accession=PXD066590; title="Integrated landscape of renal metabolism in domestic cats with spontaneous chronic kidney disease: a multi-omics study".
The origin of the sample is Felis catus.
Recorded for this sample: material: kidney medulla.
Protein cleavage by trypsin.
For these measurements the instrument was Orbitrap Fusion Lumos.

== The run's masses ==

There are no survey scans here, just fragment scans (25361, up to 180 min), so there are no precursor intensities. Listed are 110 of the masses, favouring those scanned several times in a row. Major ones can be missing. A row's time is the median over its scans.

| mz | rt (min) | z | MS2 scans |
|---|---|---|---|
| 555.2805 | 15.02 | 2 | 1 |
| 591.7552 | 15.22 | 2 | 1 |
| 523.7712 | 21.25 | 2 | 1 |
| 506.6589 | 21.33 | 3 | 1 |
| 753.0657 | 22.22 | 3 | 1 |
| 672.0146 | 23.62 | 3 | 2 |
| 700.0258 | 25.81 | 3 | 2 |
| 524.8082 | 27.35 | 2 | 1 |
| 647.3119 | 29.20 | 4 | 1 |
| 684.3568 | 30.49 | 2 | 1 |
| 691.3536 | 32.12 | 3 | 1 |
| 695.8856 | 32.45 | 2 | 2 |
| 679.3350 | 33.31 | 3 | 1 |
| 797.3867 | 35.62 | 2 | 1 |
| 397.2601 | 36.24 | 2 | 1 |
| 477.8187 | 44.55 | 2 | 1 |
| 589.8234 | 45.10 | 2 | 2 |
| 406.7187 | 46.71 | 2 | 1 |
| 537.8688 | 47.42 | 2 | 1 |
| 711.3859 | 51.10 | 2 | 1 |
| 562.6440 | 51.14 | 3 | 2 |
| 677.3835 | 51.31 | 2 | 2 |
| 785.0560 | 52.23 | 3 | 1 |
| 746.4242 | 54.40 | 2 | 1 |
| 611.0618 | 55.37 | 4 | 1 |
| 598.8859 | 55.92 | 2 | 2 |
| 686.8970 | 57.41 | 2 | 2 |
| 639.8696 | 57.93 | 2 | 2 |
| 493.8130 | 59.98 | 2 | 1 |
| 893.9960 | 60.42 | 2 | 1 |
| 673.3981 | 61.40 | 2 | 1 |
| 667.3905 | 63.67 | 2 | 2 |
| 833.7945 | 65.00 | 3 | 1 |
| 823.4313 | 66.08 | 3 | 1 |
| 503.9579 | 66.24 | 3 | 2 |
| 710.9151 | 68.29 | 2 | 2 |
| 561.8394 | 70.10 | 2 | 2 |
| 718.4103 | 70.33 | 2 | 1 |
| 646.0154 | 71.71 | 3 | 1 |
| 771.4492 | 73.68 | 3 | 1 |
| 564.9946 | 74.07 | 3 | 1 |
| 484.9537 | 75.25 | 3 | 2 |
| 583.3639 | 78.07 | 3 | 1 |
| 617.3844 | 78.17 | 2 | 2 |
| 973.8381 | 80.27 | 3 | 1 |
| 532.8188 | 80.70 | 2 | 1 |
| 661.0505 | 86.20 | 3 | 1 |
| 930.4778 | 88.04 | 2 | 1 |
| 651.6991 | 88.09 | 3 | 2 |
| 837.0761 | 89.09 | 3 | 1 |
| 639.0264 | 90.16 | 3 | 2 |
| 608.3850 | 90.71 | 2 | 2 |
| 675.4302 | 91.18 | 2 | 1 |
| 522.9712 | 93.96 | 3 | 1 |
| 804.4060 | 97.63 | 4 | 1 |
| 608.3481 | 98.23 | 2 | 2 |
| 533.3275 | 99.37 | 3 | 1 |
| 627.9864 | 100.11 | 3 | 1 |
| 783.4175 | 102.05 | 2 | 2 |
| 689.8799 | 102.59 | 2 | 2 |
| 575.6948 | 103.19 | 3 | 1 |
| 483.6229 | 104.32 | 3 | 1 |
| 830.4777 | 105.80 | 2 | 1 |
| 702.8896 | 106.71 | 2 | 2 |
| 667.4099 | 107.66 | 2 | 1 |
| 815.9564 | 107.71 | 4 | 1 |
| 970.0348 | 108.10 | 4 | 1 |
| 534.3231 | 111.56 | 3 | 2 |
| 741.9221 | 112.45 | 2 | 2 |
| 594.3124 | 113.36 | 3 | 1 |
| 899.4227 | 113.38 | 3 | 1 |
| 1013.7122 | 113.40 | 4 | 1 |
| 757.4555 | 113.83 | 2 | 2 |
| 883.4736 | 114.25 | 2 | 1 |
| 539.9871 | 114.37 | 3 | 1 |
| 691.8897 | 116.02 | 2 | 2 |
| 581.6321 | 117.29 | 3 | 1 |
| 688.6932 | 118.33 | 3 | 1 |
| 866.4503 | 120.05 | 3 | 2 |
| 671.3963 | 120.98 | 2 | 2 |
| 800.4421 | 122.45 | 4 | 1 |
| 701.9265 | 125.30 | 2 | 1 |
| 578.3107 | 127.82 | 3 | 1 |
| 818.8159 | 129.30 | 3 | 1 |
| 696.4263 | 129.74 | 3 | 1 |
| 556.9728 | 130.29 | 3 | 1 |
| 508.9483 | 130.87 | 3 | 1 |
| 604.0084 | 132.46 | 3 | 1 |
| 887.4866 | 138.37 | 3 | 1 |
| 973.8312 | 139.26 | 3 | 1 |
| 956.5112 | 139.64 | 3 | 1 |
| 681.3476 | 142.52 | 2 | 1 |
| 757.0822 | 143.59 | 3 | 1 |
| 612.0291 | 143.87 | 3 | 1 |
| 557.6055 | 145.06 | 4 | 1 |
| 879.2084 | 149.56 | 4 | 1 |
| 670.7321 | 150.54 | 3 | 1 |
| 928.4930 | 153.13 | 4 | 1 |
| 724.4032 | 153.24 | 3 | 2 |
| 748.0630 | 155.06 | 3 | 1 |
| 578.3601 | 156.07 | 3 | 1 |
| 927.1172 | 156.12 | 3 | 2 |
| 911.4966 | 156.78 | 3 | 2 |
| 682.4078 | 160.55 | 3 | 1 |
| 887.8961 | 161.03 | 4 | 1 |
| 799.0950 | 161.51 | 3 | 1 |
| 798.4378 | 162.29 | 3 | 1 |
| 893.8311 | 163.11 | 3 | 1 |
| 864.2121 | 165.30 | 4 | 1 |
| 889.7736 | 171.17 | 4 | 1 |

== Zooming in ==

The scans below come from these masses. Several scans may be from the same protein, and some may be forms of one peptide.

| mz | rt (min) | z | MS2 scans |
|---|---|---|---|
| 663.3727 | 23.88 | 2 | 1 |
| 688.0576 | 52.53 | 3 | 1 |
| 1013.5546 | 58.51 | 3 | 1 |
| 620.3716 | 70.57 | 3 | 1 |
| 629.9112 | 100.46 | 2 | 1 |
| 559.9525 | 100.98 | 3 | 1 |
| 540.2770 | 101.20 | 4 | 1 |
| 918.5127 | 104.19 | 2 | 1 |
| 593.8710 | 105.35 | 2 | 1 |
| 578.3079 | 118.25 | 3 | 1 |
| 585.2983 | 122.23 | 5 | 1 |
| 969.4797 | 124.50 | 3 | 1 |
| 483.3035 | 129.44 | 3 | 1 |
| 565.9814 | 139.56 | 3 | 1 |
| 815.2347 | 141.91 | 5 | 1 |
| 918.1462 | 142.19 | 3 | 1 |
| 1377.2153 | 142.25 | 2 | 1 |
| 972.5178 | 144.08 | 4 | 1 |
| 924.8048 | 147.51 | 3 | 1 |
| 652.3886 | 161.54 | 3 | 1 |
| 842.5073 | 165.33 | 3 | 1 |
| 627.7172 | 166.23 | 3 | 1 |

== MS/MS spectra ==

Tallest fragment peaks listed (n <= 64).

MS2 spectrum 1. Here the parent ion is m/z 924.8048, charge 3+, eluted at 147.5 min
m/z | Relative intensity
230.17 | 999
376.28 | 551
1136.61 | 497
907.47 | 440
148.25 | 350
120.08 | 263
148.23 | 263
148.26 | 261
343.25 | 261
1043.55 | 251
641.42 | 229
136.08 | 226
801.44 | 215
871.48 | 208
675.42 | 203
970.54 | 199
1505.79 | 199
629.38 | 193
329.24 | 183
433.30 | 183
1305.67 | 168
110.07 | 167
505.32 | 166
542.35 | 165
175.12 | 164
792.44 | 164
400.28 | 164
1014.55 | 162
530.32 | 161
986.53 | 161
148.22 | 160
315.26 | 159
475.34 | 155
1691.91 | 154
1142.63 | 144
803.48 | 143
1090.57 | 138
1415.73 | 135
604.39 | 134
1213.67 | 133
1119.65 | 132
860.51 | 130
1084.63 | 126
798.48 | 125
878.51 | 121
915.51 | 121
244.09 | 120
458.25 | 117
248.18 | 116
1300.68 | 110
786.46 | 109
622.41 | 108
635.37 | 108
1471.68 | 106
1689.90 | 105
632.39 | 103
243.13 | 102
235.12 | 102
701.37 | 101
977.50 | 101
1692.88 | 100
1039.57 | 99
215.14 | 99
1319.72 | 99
Putative peptide: (+229.16)-AIQVC(+57.02)GGAGVSQDYPLATMYALTR with an M+1 precursor
ID confidence: 85%
Other contenders: another sequence or form [15%]
What each peak is: 136.08 Y immonium; 175.12 y1; 230.17 whole tag; 542.35 b3; 641.42 b4; 801.44 b5; 915.51 b7; 986.53 b8; 1039.57 y9; 1043.55 b9; 1136.61 y10; 1142.63 b10

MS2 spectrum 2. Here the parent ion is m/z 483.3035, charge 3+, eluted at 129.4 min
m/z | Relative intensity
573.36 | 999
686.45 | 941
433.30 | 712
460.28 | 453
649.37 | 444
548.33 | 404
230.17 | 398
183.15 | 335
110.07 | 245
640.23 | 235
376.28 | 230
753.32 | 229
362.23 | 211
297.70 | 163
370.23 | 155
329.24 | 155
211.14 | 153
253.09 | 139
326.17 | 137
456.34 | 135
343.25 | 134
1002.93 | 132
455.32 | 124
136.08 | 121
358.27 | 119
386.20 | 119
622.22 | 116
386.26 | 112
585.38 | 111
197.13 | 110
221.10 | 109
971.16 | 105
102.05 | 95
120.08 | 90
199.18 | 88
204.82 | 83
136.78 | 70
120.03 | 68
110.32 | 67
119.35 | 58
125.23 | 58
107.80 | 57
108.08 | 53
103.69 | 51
Putative peptide: (+229.16)-VMILITDGK(+229.16)
ID confidence: 99%
Other contenders: none in contention
What each peak is: 230.17 whole tag; 329.24 b1; 358.27 y1-H2O; 376.28 y1; 433.30 y2; 460.28 b2; 548.33 y3; 573.36 b3; 649.37 y4; 686.45 b4

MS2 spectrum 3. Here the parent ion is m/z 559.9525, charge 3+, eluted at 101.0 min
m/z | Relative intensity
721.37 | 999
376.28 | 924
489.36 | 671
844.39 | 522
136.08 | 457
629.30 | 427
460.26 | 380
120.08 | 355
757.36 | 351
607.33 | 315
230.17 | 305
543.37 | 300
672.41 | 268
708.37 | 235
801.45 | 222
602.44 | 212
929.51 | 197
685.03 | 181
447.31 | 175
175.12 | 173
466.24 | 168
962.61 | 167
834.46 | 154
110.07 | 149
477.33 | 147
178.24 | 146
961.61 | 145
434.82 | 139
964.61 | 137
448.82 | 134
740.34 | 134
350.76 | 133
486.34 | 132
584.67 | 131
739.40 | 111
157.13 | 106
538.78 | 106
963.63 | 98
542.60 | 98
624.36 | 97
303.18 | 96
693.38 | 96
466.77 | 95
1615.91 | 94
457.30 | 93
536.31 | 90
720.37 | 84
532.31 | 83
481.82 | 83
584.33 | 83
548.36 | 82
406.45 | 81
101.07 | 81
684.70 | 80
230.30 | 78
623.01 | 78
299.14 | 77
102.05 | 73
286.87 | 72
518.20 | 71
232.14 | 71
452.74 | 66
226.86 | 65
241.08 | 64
Putative peptide: (+229.16)-TEFNLSQYYQR
ID confidence: 99%
Other contenders: none in contention
What each peak is: 101.07 Q immonium; 102.05 E immonium; 120.08 F immonium; 136.08 Y immonium; 175.12 y1; 230.17 whole tag; 303.18 y2; 460.26 b2; 466.24 y3; 607.33 b3; 629.30 y4; 693.38 a4; 721.37 b4; 740.34 y5-NH3; 757.36 y5; 834.46 b5; 844.39 y6
Likely co-fragmented peptide: (+229.16)-TIVEEQM(+15.99)ILK(+229.16), charge 3, m/z 560.00; its peaks: 376.28 y1; 489.36 y2; 543.37 b3; 602.44 y3; 672.41 b4; 801.45 b5; 929.51 b6

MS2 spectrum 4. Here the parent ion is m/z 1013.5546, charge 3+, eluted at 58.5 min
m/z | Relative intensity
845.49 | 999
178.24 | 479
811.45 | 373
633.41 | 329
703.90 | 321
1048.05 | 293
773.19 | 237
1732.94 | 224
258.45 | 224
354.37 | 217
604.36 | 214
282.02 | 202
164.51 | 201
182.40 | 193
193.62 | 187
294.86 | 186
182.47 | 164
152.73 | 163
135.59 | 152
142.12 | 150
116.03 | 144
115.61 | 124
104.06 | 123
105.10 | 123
Putative peptide: (+229.16)-SPRPTSAPAIAQSQVTEGSVPDASVK(+229.16)
ID confidence: 60%
Other contenders: another sequence or form [40%]
What each peak is: 604.36 b10 2+; 633.41 y4; 703.90 b12 2+; 811.45 b14 2+; 845.49 y6; 1048.05 b19 2+

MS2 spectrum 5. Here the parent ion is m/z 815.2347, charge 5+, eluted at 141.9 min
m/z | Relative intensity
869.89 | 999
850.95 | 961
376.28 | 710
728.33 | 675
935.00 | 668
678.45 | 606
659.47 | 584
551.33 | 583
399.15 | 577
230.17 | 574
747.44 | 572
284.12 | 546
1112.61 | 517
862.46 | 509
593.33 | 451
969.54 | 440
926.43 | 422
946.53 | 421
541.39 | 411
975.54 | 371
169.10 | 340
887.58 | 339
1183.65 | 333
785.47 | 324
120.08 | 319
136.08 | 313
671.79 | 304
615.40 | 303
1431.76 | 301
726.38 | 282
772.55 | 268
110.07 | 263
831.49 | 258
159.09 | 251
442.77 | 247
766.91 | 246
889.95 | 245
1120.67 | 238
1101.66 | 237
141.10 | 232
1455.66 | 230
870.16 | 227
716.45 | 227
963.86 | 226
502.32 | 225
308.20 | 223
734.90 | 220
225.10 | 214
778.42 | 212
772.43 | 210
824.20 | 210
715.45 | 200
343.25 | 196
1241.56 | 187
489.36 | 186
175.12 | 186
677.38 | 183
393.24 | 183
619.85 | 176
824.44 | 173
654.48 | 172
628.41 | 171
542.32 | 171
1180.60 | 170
Putative peptide: K(+229.16)GSITSVQAIYVPADDLTDPAPATTFAHLDATTVLSR
ID confidence: 45%
Other contenders: (+229.16)-KGSITSVQAIYVPADDLTDPAPATTFAHLDATTVLSR [40%]; another sequence or form [15%]
What each peak is (first sequence): 110.07 H immonium; 120.08 F immonium; 136.08 Y immonium; 175.12 y1; 230.17 whole tag; 284.12 internal PAD; 393.24 b6-H2O 2+; 399.15 internal PADD; 442.77 b7-H2O 2+; 502.32 b3; 542.32 b9-H2O 2+; 551.33 b9 2+; 615.40 b4; 716.45 b5; 747.44 y7; 766.91 y14 2+; 785.47 b6-H2O; 850.95 y16 2+; 862.46 y8; 935.00 y18 2+; 975.54 y9; 1101.66 b9; 1112.61 y10; 1183.65 y11; 1431.76 y13

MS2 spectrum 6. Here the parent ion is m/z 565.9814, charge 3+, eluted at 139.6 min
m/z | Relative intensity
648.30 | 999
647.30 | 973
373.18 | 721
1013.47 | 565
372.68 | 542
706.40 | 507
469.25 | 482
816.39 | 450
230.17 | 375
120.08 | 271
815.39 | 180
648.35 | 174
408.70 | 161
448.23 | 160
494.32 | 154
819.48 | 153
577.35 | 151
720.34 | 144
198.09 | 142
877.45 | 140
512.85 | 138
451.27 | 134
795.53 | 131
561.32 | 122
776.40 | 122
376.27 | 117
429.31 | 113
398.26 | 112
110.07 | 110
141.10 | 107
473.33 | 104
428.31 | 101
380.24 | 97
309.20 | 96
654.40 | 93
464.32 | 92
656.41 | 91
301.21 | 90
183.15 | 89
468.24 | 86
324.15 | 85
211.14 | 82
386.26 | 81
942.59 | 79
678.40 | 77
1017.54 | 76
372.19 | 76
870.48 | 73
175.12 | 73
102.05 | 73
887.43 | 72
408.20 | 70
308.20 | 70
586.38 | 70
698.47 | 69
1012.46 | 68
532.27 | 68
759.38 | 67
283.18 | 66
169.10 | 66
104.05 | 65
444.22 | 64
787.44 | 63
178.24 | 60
Putative peptide: (+229.16)-ISFELTQSIC(+57.02)LR
ID confidence: 99%
Other contenders: none in contention
What each peak is: 102.05 E immonium; 120.08 F immonium; 175.12 y1; 230.17 whole tag; 448.23 y3; 561.32 y4; 577.35 b3; 648.35 y5; 678.40 a4; 706.40 b4; 759.38 y6-NH3; 776.40 y6; 819.48 b5; 877.45 y7

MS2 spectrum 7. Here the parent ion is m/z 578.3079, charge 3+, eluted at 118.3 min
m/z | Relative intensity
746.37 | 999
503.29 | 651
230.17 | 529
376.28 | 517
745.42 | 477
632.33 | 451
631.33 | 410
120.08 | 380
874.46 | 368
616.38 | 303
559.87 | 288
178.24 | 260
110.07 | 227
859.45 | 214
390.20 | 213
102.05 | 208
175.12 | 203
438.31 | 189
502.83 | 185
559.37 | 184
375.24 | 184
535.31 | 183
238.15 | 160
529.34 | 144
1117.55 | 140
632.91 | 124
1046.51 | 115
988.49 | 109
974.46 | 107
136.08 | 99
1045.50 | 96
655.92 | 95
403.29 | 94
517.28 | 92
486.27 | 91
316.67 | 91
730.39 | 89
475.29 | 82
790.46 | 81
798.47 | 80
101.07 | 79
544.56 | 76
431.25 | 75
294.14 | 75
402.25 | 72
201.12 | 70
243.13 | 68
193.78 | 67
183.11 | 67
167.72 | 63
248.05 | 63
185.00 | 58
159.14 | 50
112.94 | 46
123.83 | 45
Putative peptide: (+229.16)-C(+57.02)IENLEELQSLR
ID confidence: 99%
Other contenders: none in contention
What each peak is: 101.07 Q immonium; 102.05 E immonium; 175.12 y1; 183.11 internal SL-H2O; 201.12 internal SL; 230.17 whole tag; 243.13 internal IE; 375.24 y3; 390.20 b1; 475.29 a2; 486.27 y4-NH3; 503.29 b2; 616.38 y5; 632.33 b3; 745.42 y6; 746.37 b4; 859.45 b5; 874.46 y7; 988.49 b6; 1117.55 b7

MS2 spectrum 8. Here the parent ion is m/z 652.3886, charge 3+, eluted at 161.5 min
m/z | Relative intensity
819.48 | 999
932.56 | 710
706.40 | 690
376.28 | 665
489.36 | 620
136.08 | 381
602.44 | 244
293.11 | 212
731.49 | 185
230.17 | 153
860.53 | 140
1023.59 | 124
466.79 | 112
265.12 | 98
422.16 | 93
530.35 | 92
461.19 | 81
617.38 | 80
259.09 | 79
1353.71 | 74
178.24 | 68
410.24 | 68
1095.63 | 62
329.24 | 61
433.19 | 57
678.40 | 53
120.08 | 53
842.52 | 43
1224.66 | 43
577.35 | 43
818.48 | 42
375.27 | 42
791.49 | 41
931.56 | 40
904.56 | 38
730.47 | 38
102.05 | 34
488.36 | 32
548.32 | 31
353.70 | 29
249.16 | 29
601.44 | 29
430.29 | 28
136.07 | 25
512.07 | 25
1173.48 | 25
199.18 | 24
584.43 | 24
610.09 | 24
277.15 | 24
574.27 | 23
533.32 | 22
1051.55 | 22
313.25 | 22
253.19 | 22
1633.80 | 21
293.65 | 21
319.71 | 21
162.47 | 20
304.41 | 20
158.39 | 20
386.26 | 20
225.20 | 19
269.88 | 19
Putative peptide: (+229.16)-VTFELLYEELLK(+229.16)
ID confidence: 75%
Other contenders: another sequence or form [25%]
What each peak is: 102.05 E immonium; 120.08 F immonium; 136.08 Y immonium; 230.17 whole tag; 249.16 internal LY-CO; 259.09 internal EE; 265.12 internal YE-CO; 277.15 internal LY; 293.11 internal YE; 329.24 b1; 376.28 y1; 422.16 internal YEE; 430.29 b2; 489.36 y2; 577.35 b3; 584.43 y3-H2O; 602.44 y3; 678.40 a4; 706.40 b4; 731.49 y4; 791.49 a5; 819.48 b5; 842.52 y5-H2O; 860.53 y5; 904.56 a6; 932.56 b6; 1023.59 y6; 1095.63 b7; 1224.66 b8; 1353.71 b9

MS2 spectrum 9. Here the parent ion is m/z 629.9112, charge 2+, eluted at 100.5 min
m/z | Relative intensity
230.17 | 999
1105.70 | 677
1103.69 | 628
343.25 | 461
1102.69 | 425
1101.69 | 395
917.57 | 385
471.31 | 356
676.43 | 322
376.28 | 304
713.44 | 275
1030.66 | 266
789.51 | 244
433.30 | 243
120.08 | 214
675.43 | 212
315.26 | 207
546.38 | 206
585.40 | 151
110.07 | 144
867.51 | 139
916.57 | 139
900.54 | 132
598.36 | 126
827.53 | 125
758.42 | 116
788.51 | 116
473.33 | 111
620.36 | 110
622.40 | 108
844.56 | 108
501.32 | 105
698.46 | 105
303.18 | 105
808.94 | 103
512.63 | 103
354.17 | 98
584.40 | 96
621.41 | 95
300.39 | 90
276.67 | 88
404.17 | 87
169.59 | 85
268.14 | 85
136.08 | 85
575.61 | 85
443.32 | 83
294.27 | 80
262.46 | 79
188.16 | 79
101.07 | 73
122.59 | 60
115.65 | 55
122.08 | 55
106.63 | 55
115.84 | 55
Putative peptide: (+229.16)-LQIELGK(+229.16)
ID confidence: 99%
Other contenders: none in contention
What each peak is: 101.07 Q immonium; 230.17 whole tag; 315.26 a1; 343.25 b1; 376.28 y1; 433.30 y2; 443.32 a2; 471.31 b2; 546.38 y3; 584.40 b3; 675.43 y4; 713.44 b4; 788.51 y5; 916.57 y6

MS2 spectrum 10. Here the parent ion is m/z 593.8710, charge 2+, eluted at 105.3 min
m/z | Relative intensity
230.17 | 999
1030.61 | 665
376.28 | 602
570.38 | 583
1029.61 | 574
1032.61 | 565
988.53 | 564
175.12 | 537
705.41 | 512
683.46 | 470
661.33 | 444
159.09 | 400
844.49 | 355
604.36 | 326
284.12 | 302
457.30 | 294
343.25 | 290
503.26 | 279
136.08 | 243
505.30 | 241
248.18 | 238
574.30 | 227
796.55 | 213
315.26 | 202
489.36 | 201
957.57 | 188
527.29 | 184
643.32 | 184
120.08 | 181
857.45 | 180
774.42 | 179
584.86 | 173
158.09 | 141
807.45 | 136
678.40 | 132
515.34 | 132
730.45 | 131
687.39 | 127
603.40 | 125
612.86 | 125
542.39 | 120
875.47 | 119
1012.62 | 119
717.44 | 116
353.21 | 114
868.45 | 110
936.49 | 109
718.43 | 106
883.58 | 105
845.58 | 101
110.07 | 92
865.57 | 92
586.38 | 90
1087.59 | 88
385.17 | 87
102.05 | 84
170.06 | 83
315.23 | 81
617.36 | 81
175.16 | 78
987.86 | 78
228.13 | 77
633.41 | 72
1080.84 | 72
Putative peptide: (+229.16)-INIILSER
ID confidence: 99%
Other contenders: none in contention
What each peak is: 102.05 E immonium; 158.09 y1-NH3; 175.12 y1; 230.17 whole tag; 315.26 a1; 343.25 b1; 457.30 b2; 542.39 a3; 570.38 b3; 584.86 precursor-H2O 2+; 617.36 y5; 683.46 b4; 730.45 y6; 796.55 b5; 844.49 y7; 865.57 b6-H2O; 883.58 b6; 1012.62 b7

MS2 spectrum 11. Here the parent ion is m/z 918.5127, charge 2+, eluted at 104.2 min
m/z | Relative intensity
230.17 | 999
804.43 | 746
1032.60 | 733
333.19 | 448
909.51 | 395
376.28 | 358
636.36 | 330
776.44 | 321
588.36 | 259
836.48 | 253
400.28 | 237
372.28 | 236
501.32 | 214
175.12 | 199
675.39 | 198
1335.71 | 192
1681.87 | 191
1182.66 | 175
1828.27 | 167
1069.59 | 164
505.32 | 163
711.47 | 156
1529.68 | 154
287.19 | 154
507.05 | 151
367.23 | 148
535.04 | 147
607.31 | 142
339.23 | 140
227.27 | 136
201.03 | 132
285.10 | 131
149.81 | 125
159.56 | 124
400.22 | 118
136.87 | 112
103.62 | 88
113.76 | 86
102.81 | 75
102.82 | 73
Putative peptide: (+229.16)-GLTSSEPVSIMEK(+229.16)
ID confidence: 99%
Other contenders: none in contention
What each peak is: 230.17 whole tag; 287.19 b1; 372.28 a2; 376.28 y1; 400.28 b2; 501.32 b3; 505.32 y2; 588.36 b4; 636.36 y3; 675.39 b5; 776.44 a6; 804.43 b6; 836.48 y5; 909.51 precursor-H2O 2+; 1032.60 y7; 1182.66 b10-H2O; 1335.71 y10

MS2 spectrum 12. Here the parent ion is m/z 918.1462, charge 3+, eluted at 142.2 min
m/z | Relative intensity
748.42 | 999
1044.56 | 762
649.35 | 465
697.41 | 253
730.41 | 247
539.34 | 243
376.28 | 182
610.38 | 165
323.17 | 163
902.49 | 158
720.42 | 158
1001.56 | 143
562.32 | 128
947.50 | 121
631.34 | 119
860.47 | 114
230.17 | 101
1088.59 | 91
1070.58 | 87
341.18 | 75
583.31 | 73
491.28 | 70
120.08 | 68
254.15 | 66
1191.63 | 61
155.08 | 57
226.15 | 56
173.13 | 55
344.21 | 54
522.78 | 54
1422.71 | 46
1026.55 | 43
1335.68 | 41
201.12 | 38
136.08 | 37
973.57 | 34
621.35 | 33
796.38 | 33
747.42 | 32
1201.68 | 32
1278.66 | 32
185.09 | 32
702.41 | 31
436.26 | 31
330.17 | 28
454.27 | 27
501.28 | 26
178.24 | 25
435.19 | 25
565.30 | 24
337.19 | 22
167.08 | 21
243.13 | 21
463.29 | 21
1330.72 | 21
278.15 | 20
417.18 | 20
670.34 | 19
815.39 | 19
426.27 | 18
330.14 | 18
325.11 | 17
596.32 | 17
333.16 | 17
Putative peptide: (+229.16)-NFASVPGVSLESGSFPSYSAYK(+229.16)
ID confidence: 99%
Other contenders: none in contention
What each peak is: 120.08 F immonium; 136.08 Y immonium; 155.08 internal PG; 167.08 internal PS-H2O; 173.13 internal SL-CO; 185.09 internal PS; 201.12 internal SL; 230.17 whole tag; 243.13 internal LE; 254.15 internal VPG; 330.17 internal SLE; 341.18 internal SVPG; 344.21 b1; 376.28 y1; 435.19 internal PSYS; 454.27 internal PGVSL; 463.29 a2; 491.28 b2; 522.78 y7 2+; 539.34 y2; 562.32 b3; 583.31 internal PGVSLE; 596.32 y8 2+; 610.38 y3; 621.35 a4; 631.34 b4-H2O; 649.35 b4; 697.41 y4; 720.42 a5; 730.41 b5-H2O; 748.42 b5; 860.47 y5; 902.49 b7; 947.50 y6; 973.57 a8; 1001.56 b8; 1026.55 y7-H2O; 1044.56 y7; 1070.58 b9-H2O; 1088.59 b9; 1191.63 y8; 1201.68 b10; 1278.66 y9; 1330.72 b11; 1335.68 y10; 1422.71 y11

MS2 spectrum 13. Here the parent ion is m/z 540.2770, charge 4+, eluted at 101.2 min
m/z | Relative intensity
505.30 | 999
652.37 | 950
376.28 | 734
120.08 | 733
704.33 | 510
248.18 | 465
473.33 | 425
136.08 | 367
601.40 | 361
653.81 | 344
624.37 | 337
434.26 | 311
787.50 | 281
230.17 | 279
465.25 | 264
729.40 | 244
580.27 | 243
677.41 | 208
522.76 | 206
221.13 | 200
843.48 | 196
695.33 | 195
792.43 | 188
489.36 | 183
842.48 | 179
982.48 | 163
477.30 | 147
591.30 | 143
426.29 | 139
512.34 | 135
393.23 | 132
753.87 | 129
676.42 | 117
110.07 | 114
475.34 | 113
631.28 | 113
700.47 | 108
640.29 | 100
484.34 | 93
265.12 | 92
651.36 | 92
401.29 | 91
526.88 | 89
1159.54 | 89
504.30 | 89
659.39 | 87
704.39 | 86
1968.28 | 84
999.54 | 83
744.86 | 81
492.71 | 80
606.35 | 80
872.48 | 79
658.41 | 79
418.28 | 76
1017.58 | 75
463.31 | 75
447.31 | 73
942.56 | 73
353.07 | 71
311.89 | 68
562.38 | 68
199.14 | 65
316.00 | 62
Putative peptide: (+229.16)-GFAFVTFDDHDSVDK(+229.16)
ID confidence: 98%
Other contenders: none in contention
What each peak is: 110.07 H immonium; 120.08 F immonium; 230.17 whole tag; 376.28 y1; 434.26 b2; 465.25 y6 2+; 477.30 a3; 505.30 b3; 522.76 y7 2+; 580.27 y8 2+; 624.37 a4; 652.37 b4; 653.81 y9 2+; 659.39 y4-H2O; 677.41 y4; 695.33 y10-H2O 2+; 704.33 y10 2+; 744.86 y11-H2O 2+; 753.87 y11 2+; 792.43 y5; 1159.54 y8

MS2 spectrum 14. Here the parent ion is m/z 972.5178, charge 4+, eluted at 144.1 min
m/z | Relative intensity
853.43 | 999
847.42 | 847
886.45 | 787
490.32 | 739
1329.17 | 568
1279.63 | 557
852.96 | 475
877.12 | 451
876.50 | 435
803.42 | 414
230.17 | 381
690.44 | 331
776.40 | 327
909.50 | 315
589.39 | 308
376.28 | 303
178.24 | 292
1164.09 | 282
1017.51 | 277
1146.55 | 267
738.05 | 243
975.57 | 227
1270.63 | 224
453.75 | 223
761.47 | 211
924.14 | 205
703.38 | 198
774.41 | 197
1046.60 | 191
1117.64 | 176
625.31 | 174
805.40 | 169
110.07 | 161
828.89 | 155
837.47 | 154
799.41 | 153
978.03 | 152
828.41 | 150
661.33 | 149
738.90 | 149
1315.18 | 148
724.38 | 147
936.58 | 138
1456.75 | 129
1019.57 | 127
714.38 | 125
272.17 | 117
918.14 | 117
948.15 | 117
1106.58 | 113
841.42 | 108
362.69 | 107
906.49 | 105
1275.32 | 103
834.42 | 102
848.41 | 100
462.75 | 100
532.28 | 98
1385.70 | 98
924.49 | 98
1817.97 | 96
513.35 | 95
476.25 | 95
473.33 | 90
Putative peptide: (+229.16)-MK(+229.16)PEFENAAEVLHGEADSSGVLAAVDATVNK(+229.16)
ID confidence: 99%
Other contenders: none in contention
What each peak is: 110.07 H immonium; 230.17 whole tag; 376.28 y1; 490.32 y2; 589.39 y3; 690.44 y4; 703.38 b8 2+; 714.38 b15 3+; 738.05 b16 3+; 738.90 b9 2+; 761.47 y5; 776.40 b17 3+; 803.42 b10 2+; 805.40 b18 3+; 834.42 b19 3+; 852.96 b11 2+; 853.43 b20 3+; 876.50 y6; 886.45 b21 3+; 909.50 b12 2+; 924.14 b22 3+; 975.57 y7; 978.03 b13 2+; 1046.60 y8; 1106.58 b16 2+; 1117.64 y9; 1164.09 b17 2+; 1270.63 b20-H2O 2+; 1279.63 b20 2+; 1329.17 b21 2+; 1385.70 b22 2+; 1456.75 b24 2+; 1817.97 b12

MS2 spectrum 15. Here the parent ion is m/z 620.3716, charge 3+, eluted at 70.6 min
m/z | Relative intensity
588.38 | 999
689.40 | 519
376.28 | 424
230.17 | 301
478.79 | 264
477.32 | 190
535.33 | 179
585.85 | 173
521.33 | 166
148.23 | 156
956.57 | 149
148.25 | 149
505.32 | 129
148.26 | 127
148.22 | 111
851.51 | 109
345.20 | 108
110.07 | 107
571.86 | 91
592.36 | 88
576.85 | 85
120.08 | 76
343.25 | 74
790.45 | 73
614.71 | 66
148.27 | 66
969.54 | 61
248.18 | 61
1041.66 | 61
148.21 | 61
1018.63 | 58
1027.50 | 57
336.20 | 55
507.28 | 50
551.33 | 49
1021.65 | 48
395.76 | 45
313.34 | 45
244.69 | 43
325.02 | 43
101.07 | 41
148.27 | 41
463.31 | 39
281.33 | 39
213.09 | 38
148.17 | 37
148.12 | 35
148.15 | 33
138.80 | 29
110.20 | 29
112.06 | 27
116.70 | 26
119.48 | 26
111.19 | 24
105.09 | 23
Putative peptide: (+229.16)-RITLENLTPDTK(+229.16)
ID confidence: 99%
Other contenders: none in contention
What each peak is: 230.17 whole tag; 336.20 y4-H2O 2+; 345.20 y4 2+; 376.28 y1; 477.32 y2; 478.79 b6 2+; 535.33 b7 2+; 576.85 b8-H2O 2+; 585.85 b8 2+; 592.36 y3; 689.40 y4; 790.45 y5; 956.57 b6

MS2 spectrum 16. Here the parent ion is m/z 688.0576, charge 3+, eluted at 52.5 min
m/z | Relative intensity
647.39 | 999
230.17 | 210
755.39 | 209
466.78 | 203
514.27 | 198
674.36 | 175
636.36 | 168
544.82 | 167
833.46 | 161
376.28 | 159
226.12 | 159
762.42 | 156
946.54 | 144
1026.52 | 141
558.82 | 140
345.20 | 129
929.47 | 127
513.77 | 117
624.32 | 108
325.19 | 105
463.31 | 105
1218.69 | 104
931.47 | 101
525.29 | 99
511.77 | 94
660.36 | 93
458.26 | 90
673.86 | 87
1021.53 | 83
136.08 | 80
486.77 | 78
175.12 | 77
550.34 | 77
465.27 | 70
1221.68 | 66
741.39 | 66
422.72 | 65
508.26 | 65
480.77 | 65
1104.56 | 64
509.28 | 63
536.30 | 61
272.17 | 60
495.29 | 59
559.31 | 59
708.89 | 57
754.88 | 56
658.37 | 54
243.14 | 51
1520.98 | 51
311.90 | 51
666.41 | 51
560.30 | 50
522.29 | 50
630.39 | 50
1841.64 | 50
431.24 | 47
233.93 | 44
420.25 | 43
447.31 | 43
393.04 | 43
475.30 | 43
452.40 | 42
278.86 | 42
Putative peptide: DYK(+229.16)PQVGVIADPSSK(+229.16)
ID confidence: 99%
Other contenders: none in contention
What each peak is: 136.08 Y immonium; 230.17 whole tag; 325.19 internal PQV; 376.28 y1; 422.72 b5-NH3 2+; 431.24 b5 2+; 463.31 y2; 480.77 b6 2+; 509.28 b7 2+; 550.34 y3; 558.82 b8 2+; 636.36 b3; 647.39 y4; 762.42 y5; 833.46 y6; 946.54 y7

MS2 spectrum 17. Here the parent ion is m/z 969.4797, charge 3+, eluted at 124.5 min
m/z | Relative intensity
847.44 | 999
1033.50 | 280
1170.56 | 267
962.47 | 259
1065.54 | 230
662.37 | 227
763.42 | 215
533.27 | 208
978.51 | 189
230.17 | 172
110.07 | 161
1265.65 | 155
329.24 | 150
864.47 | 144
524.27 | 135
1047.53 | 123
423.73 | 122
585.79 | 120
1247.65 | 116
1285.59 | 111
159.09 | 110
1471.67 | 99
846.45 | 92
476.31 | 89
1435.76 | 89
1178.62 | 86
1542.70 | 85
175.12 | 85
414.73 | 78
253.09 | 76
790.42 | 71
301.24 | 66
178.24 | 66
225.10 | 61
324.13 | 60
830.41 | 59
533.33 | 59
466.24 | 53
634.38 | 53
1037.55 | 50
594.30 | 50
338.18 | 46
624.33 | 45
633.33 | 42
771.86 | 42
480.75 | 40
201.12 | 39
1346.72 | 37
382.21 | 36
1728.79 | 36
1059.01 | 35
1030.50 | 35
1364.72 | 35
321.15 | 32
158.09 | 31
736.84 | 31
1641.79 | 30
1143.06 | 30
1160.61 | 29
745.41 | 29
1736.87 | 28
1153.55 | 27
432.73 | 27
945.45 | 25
Putative peptide: (+229.16)-VFGETTNSLSVAWDHADGPVQQYR
ID confidence: 99%
Other contenders: none in contention
What each peak is: 110.07 H immonium; 158.09 y1-NH3; 159.09 W immonium; 175.12 y1; 201.12 internal SL; 225.10 internal DH-CO; 230.17 whole tag; 253.09 internal DH; 301.24 a1; 321.15 y2-NH3; 324.13 internal DHA; 329.24 b1; 338.18 y2; 382.21 internal GPVQ; 466.24 y3; 476.31 b2; 533.33 b3; 585.79 y10 2+; 594.30 y4; 634.38 a4; 662.37 b4; 745.41 b5-H2O; 763.42 b5; 771.86 y13 2+; 790.42 y6; 830.41 y7-NH3; 846.45 b6-H2O; 847.44 y7; 864.47 b6; 945.45 y8-NH3; 962.47 y8; 978.51 b7; 1030.50 b17 2+; 1033.50 y9; 1037.55 a8; 1047.53 b8-H2O; 1059.01 b18 2+; 1065.54 b8; 1153.55 y10-NH3; 1160.61 b9-H2O; 1170.56 y10; 1178.62 b9; 1247.65 b10-H2O; 1265.65 b10; 1285.59 y11; 1346.72 b11-H2O; 1364.72 b11; 1435.76 b12; 1471.67 y12; 1542.70 y13; 1728.79 y15; 1736.87 b14

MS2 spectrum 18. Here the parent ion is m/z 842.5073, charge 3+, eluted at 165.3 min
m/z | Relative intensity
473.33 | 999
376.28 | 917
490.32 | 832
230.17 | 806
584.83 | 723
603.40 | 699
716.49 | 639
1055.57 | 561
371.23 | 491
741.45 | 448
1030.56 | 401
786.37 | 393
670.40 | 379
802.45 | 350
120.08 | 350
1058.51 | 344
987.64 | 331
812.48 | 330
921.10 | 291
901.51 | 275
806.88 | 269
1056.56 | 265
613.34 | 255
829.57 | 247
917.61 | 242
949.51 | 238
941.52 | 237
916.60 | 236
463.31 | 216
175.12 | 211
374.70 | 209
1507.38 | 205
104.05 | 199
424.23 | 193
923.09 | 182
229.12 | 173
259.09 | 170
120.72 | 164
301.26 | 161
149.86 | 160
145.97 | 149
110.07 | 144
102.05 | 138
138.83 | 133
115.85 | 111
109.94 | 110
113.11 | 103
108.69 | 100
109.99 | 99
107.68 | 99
Putative peptide: (+229.16)-QAQLAAENLGISLASLLLNK(+229.16)
ID confidence: 99%
Other contenders: none in contention
What each peak is: 102.05 E immonium; 230.17 whole tag; 371.23 internal LGIS; 376.28 y1; 490.32 y2; 603.40 y3; 670.40 b4; 716.49 y4; 741.45 b5; 812.48 b6; 829.57 y5; 916.60 y6; 917.61 y6 iso1; 941.52 b7; 987.64 y7; 1055.57 b8

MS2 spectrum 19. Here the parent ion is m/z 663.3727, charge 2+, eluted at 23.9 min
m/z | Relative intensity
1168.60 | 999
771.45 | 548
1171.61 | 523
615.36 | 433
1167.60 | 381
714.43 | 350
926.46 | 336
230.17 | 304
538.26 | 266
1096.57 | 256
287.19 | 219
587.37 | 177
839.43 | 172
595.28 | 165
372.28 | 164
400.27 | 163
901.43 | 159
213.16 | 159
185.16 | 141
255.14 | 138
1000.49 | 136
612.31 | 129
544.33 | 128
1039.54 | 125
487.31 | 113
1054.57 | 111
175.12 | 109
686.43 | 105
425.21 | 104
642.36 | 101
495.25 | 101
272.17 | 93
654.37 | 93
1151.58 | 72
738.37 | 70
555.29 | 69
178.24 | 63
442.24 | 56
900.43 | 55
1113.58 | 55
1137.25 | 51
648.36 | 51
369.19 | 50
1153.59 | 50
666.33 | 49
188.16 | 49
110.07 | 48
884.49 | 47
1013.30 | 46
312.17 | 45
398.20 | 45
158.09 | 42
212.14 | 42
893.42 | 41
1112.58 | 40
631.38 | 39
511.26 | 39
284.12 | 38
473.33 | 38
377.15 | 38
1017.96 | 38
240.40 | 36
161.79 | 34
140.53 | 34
Putative peptide: (+229.16)-GISGAVGP(+15.99)P(+15.99)GPR
ID confidence: 75%
Other contenders: another sequence or form [25%]
What each peak is: 158.09 y1-NH3; 175.12 y1; 230.17 whole tag; 255.14 y2-NH3; 272.17 y2; 284.12 internal GP(+15.99)P(+15.99); 287.19 b1; 312.17 y3-NH3; 372.28 a2; 400.27 b2; 425.21 y4-NH3; 442.24 y4; 487.31 b3; 538.26 y5-NH3; 544.33 b4; 555.29 y5; 587.37 a5; 595.28 y6-NH3; 612.31 y6; 615.36 b5; 654.37 precursor-H2O 2+; 686.43 a6; 714.43 b6; 771.45 b7; 839.43 y9; 926.46 y10; 1039.54 y11; 1054.57 b10

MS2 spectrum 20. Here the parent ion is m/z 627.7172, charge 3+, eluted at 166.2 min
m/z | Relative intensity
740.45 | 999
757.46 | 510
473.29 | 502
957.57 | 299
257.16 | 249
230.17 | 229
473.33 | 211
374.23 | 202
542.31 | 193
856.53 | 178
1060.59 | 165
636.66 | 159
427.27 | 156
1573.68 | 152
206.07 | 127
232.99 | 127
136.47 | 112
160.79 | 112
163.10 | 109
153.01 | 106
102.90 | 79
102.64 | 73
Putative peptide: (+229.16)-GSVPLGLATVLQDLLR
ID confidence: 90%
Other contenders: none in contention
What each peak is: 230.17 whole tag; 374.23 b2; 473.29 b3; 740.45 b6; 757.46 y6; 856.53 y7; 957.57 y8

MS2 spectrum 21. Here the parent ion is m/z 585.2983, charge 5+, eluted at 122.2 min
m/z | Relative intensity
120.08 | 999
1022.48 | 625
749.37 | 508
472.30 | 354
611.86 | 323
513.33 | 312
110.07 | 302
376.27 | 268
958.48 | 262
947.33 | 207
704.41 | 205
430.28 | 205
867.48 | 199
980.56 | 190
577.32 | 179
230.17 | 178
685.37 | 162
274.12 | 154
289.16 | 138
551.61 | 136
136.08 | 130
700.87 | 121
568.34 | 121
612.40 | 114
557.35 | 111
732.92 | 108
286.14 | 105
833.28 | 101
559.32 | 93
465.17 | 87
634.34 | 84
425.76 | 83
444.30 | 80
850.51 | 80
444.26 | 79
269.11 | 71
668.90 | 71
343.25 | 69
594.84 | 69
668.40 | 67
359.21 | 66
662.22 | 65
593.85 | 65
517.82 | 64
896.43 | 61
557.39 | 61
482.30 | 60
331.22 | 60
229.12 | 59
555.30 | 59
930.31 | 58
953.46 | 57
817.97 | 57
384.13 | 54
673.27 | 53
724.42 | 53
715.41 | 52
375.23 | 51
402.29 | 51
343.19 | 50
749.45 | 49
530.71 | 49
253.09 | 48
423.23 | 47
Putative peptide: MHDYDGNNLLDGLELSTAITHVHK(+229.16)
ID confidence: 99%
Other contenders: none in contention
What each peak is: 110.07 H immonium; 136.08 Y immonium; 230.17 whole tag; 269.11 b2; 286.14 internal LDG; 375.23 y4 2+; 376.27 y1; 384.13 b3; 423.23 internal AITH; 425.76 y5 2+; 482.30 y6 2+; 513.33 y2; 517.82 y7 2+; 530.71 b9 2+; 568.34 y8 2+; 611.86 y9 2+; 612.40 y3; 662.22 b5; 668.40 y10 2+; 668.90 y10 2+ iso1; 732.92 y11 2+; 817.97 y13 2+; 833.28 b7; 850.51 y5; 930.31 b8-NH3; 947.33 b8

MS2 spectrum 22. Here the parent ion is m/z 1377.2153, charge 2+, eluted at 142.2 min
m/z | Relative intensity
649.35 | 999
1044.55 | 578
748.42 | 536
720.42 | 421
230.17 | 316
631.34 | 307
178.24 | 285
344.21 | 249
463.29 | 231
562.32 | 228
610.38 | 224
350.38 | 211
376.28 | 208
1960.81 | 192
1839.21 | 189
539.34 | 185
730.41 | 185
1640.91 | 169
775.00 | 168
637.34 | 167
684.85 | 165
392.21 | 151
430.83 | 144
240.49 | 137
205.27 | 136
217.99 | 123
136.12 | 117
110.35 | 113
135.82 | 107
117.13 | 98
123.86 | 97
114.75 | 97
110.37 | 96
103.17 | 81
Putative peptide: (+229.16)-NFASVPGVSLESGSFPSYSAYK(+229.16) with an M+1 precursor
ID confidence: 90%
Other contenders: none in contention
What each peak is: 230.17 whole tag; 344.21 b1; 376.28 y1; 463.29 a2; 539.34 y2; 562.32 b3; 610.38 y3; 631.34 b4-H2O; 649.35 b4; 720.42 a5; 730.41 b5-H2O; 748.42 b5; 1044.55 y7

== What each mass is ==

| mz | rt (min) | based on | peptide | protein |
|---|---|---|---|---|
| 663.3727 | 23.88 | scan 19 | (+229.16)-GISGAVGP(+15.99)P(+15.99)GPR (uncertain) | COL12A1, if the peptide is right |
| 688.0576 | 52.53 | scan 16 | DYK(+229.16)PQVGVIADPSSK(+229.16) | COL12A1 |
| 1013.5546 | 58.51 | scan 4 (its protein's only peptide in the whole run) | (+229.16)-SPRPTSAPAIAQSQVTEGSVPDASVK(+229.16) (uncertain) | EPB41, if the peptide is right (rests on one peptide) |
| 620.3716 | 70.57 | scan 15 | (+229.16)-RITLENLTPDTK(+229.16) | COL12A1 |
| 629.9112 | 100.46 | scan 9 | (+229.16)-LQIELGK(+229.16) | LMNB1 |
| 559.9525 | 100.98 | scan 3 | (+229.16)-TEFNLSQYYQR | COL12A1 |
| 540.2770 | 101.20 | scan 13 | (+229.16)-GFAFVTFDDHDSVDK(+229.16) | HNRNPA1 |
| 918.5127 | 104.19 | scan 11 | (+229.16)-GLTSSEPVSIMEK(+229.16) | COL12A1 |
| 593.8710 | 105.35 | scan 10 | (+229.16)-INIILSER | NIF3L1 |
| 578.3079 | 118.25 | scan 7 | (+229.16)-C(+57.02)IENLEELQSLR | PPP1R7 |
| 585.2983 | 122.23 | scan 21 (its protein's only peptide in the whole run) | MHDYDGNNLLDGLELSTAITHVHK(+229.16) | Multiple coagulation factor deficiency 2, ER cargo receptor complex subunit (A0ABI7X503) (rests on one peptide) |
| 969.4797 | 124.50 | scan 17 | (+229.16)-VFGETTNSLSVAWDHADGPVQQYR | COL12A1 |
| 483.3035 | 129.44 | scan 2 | (+229.16)-VMILITDGK(+229.16) | COL12A1 |
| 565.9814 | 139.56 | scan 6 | (+229.16)-ISFELTQSIC(+57.02)LR | COL12A1 |
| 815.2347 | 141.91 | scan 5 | K(+229.16)GSITSVQAIYVPADDLTDPAPATTFAHLDATTVLSR (site uncertain) | ATP5F1B |
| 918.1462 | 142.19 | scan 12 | (+229.16)-NFASVPGVSLESGSFPSYSAYK(+229.16) | COL12A1 |
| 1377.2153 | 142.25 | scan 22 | (+229.16)-NFASVPGVSLESGSFPSYSAYK(+229.16) with an M+1 precursor | COL12A1 |
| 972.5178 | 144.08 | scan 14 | (+229.16)-MK(+229.16)PEFENAAEVLHGEADSSGVLAAVDATVNK(+229.16) | PDIA5 |
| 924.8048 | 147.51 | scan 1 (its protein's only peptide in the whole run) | (+229.16)-AIQVC(+57.02)GGAGVSQDYPLATMYALTR with an M+1 precursor | ACAD11 (rests on one peptide) |
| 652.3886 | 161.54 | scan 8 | (+229.16)-VTFELLYEELLK(+229.16) (uncertain) | - |
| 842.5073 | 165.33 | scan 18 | (+229.16)-QAQLAAENLGISLASLLLNK(+229.16) | HMBS |
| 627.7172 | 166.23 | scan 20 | (+229.16)-GSVPLGLATVLQDLLR | CHMP7 |

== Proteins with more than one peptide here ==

- Scans 2, 3, 6, 11, 12, 15, 16, 17 and 22: 8 peptides of Collagen type XII alpha 1 chain (COL12A1, A0ABI7XGY5). These scans cover residues 190-200, 409-421, 544-552, 608-619, 776-787, 2032-2055, 2532-2553 and 2602-2616 of its 3062 residues. Scan 19 may belong here too.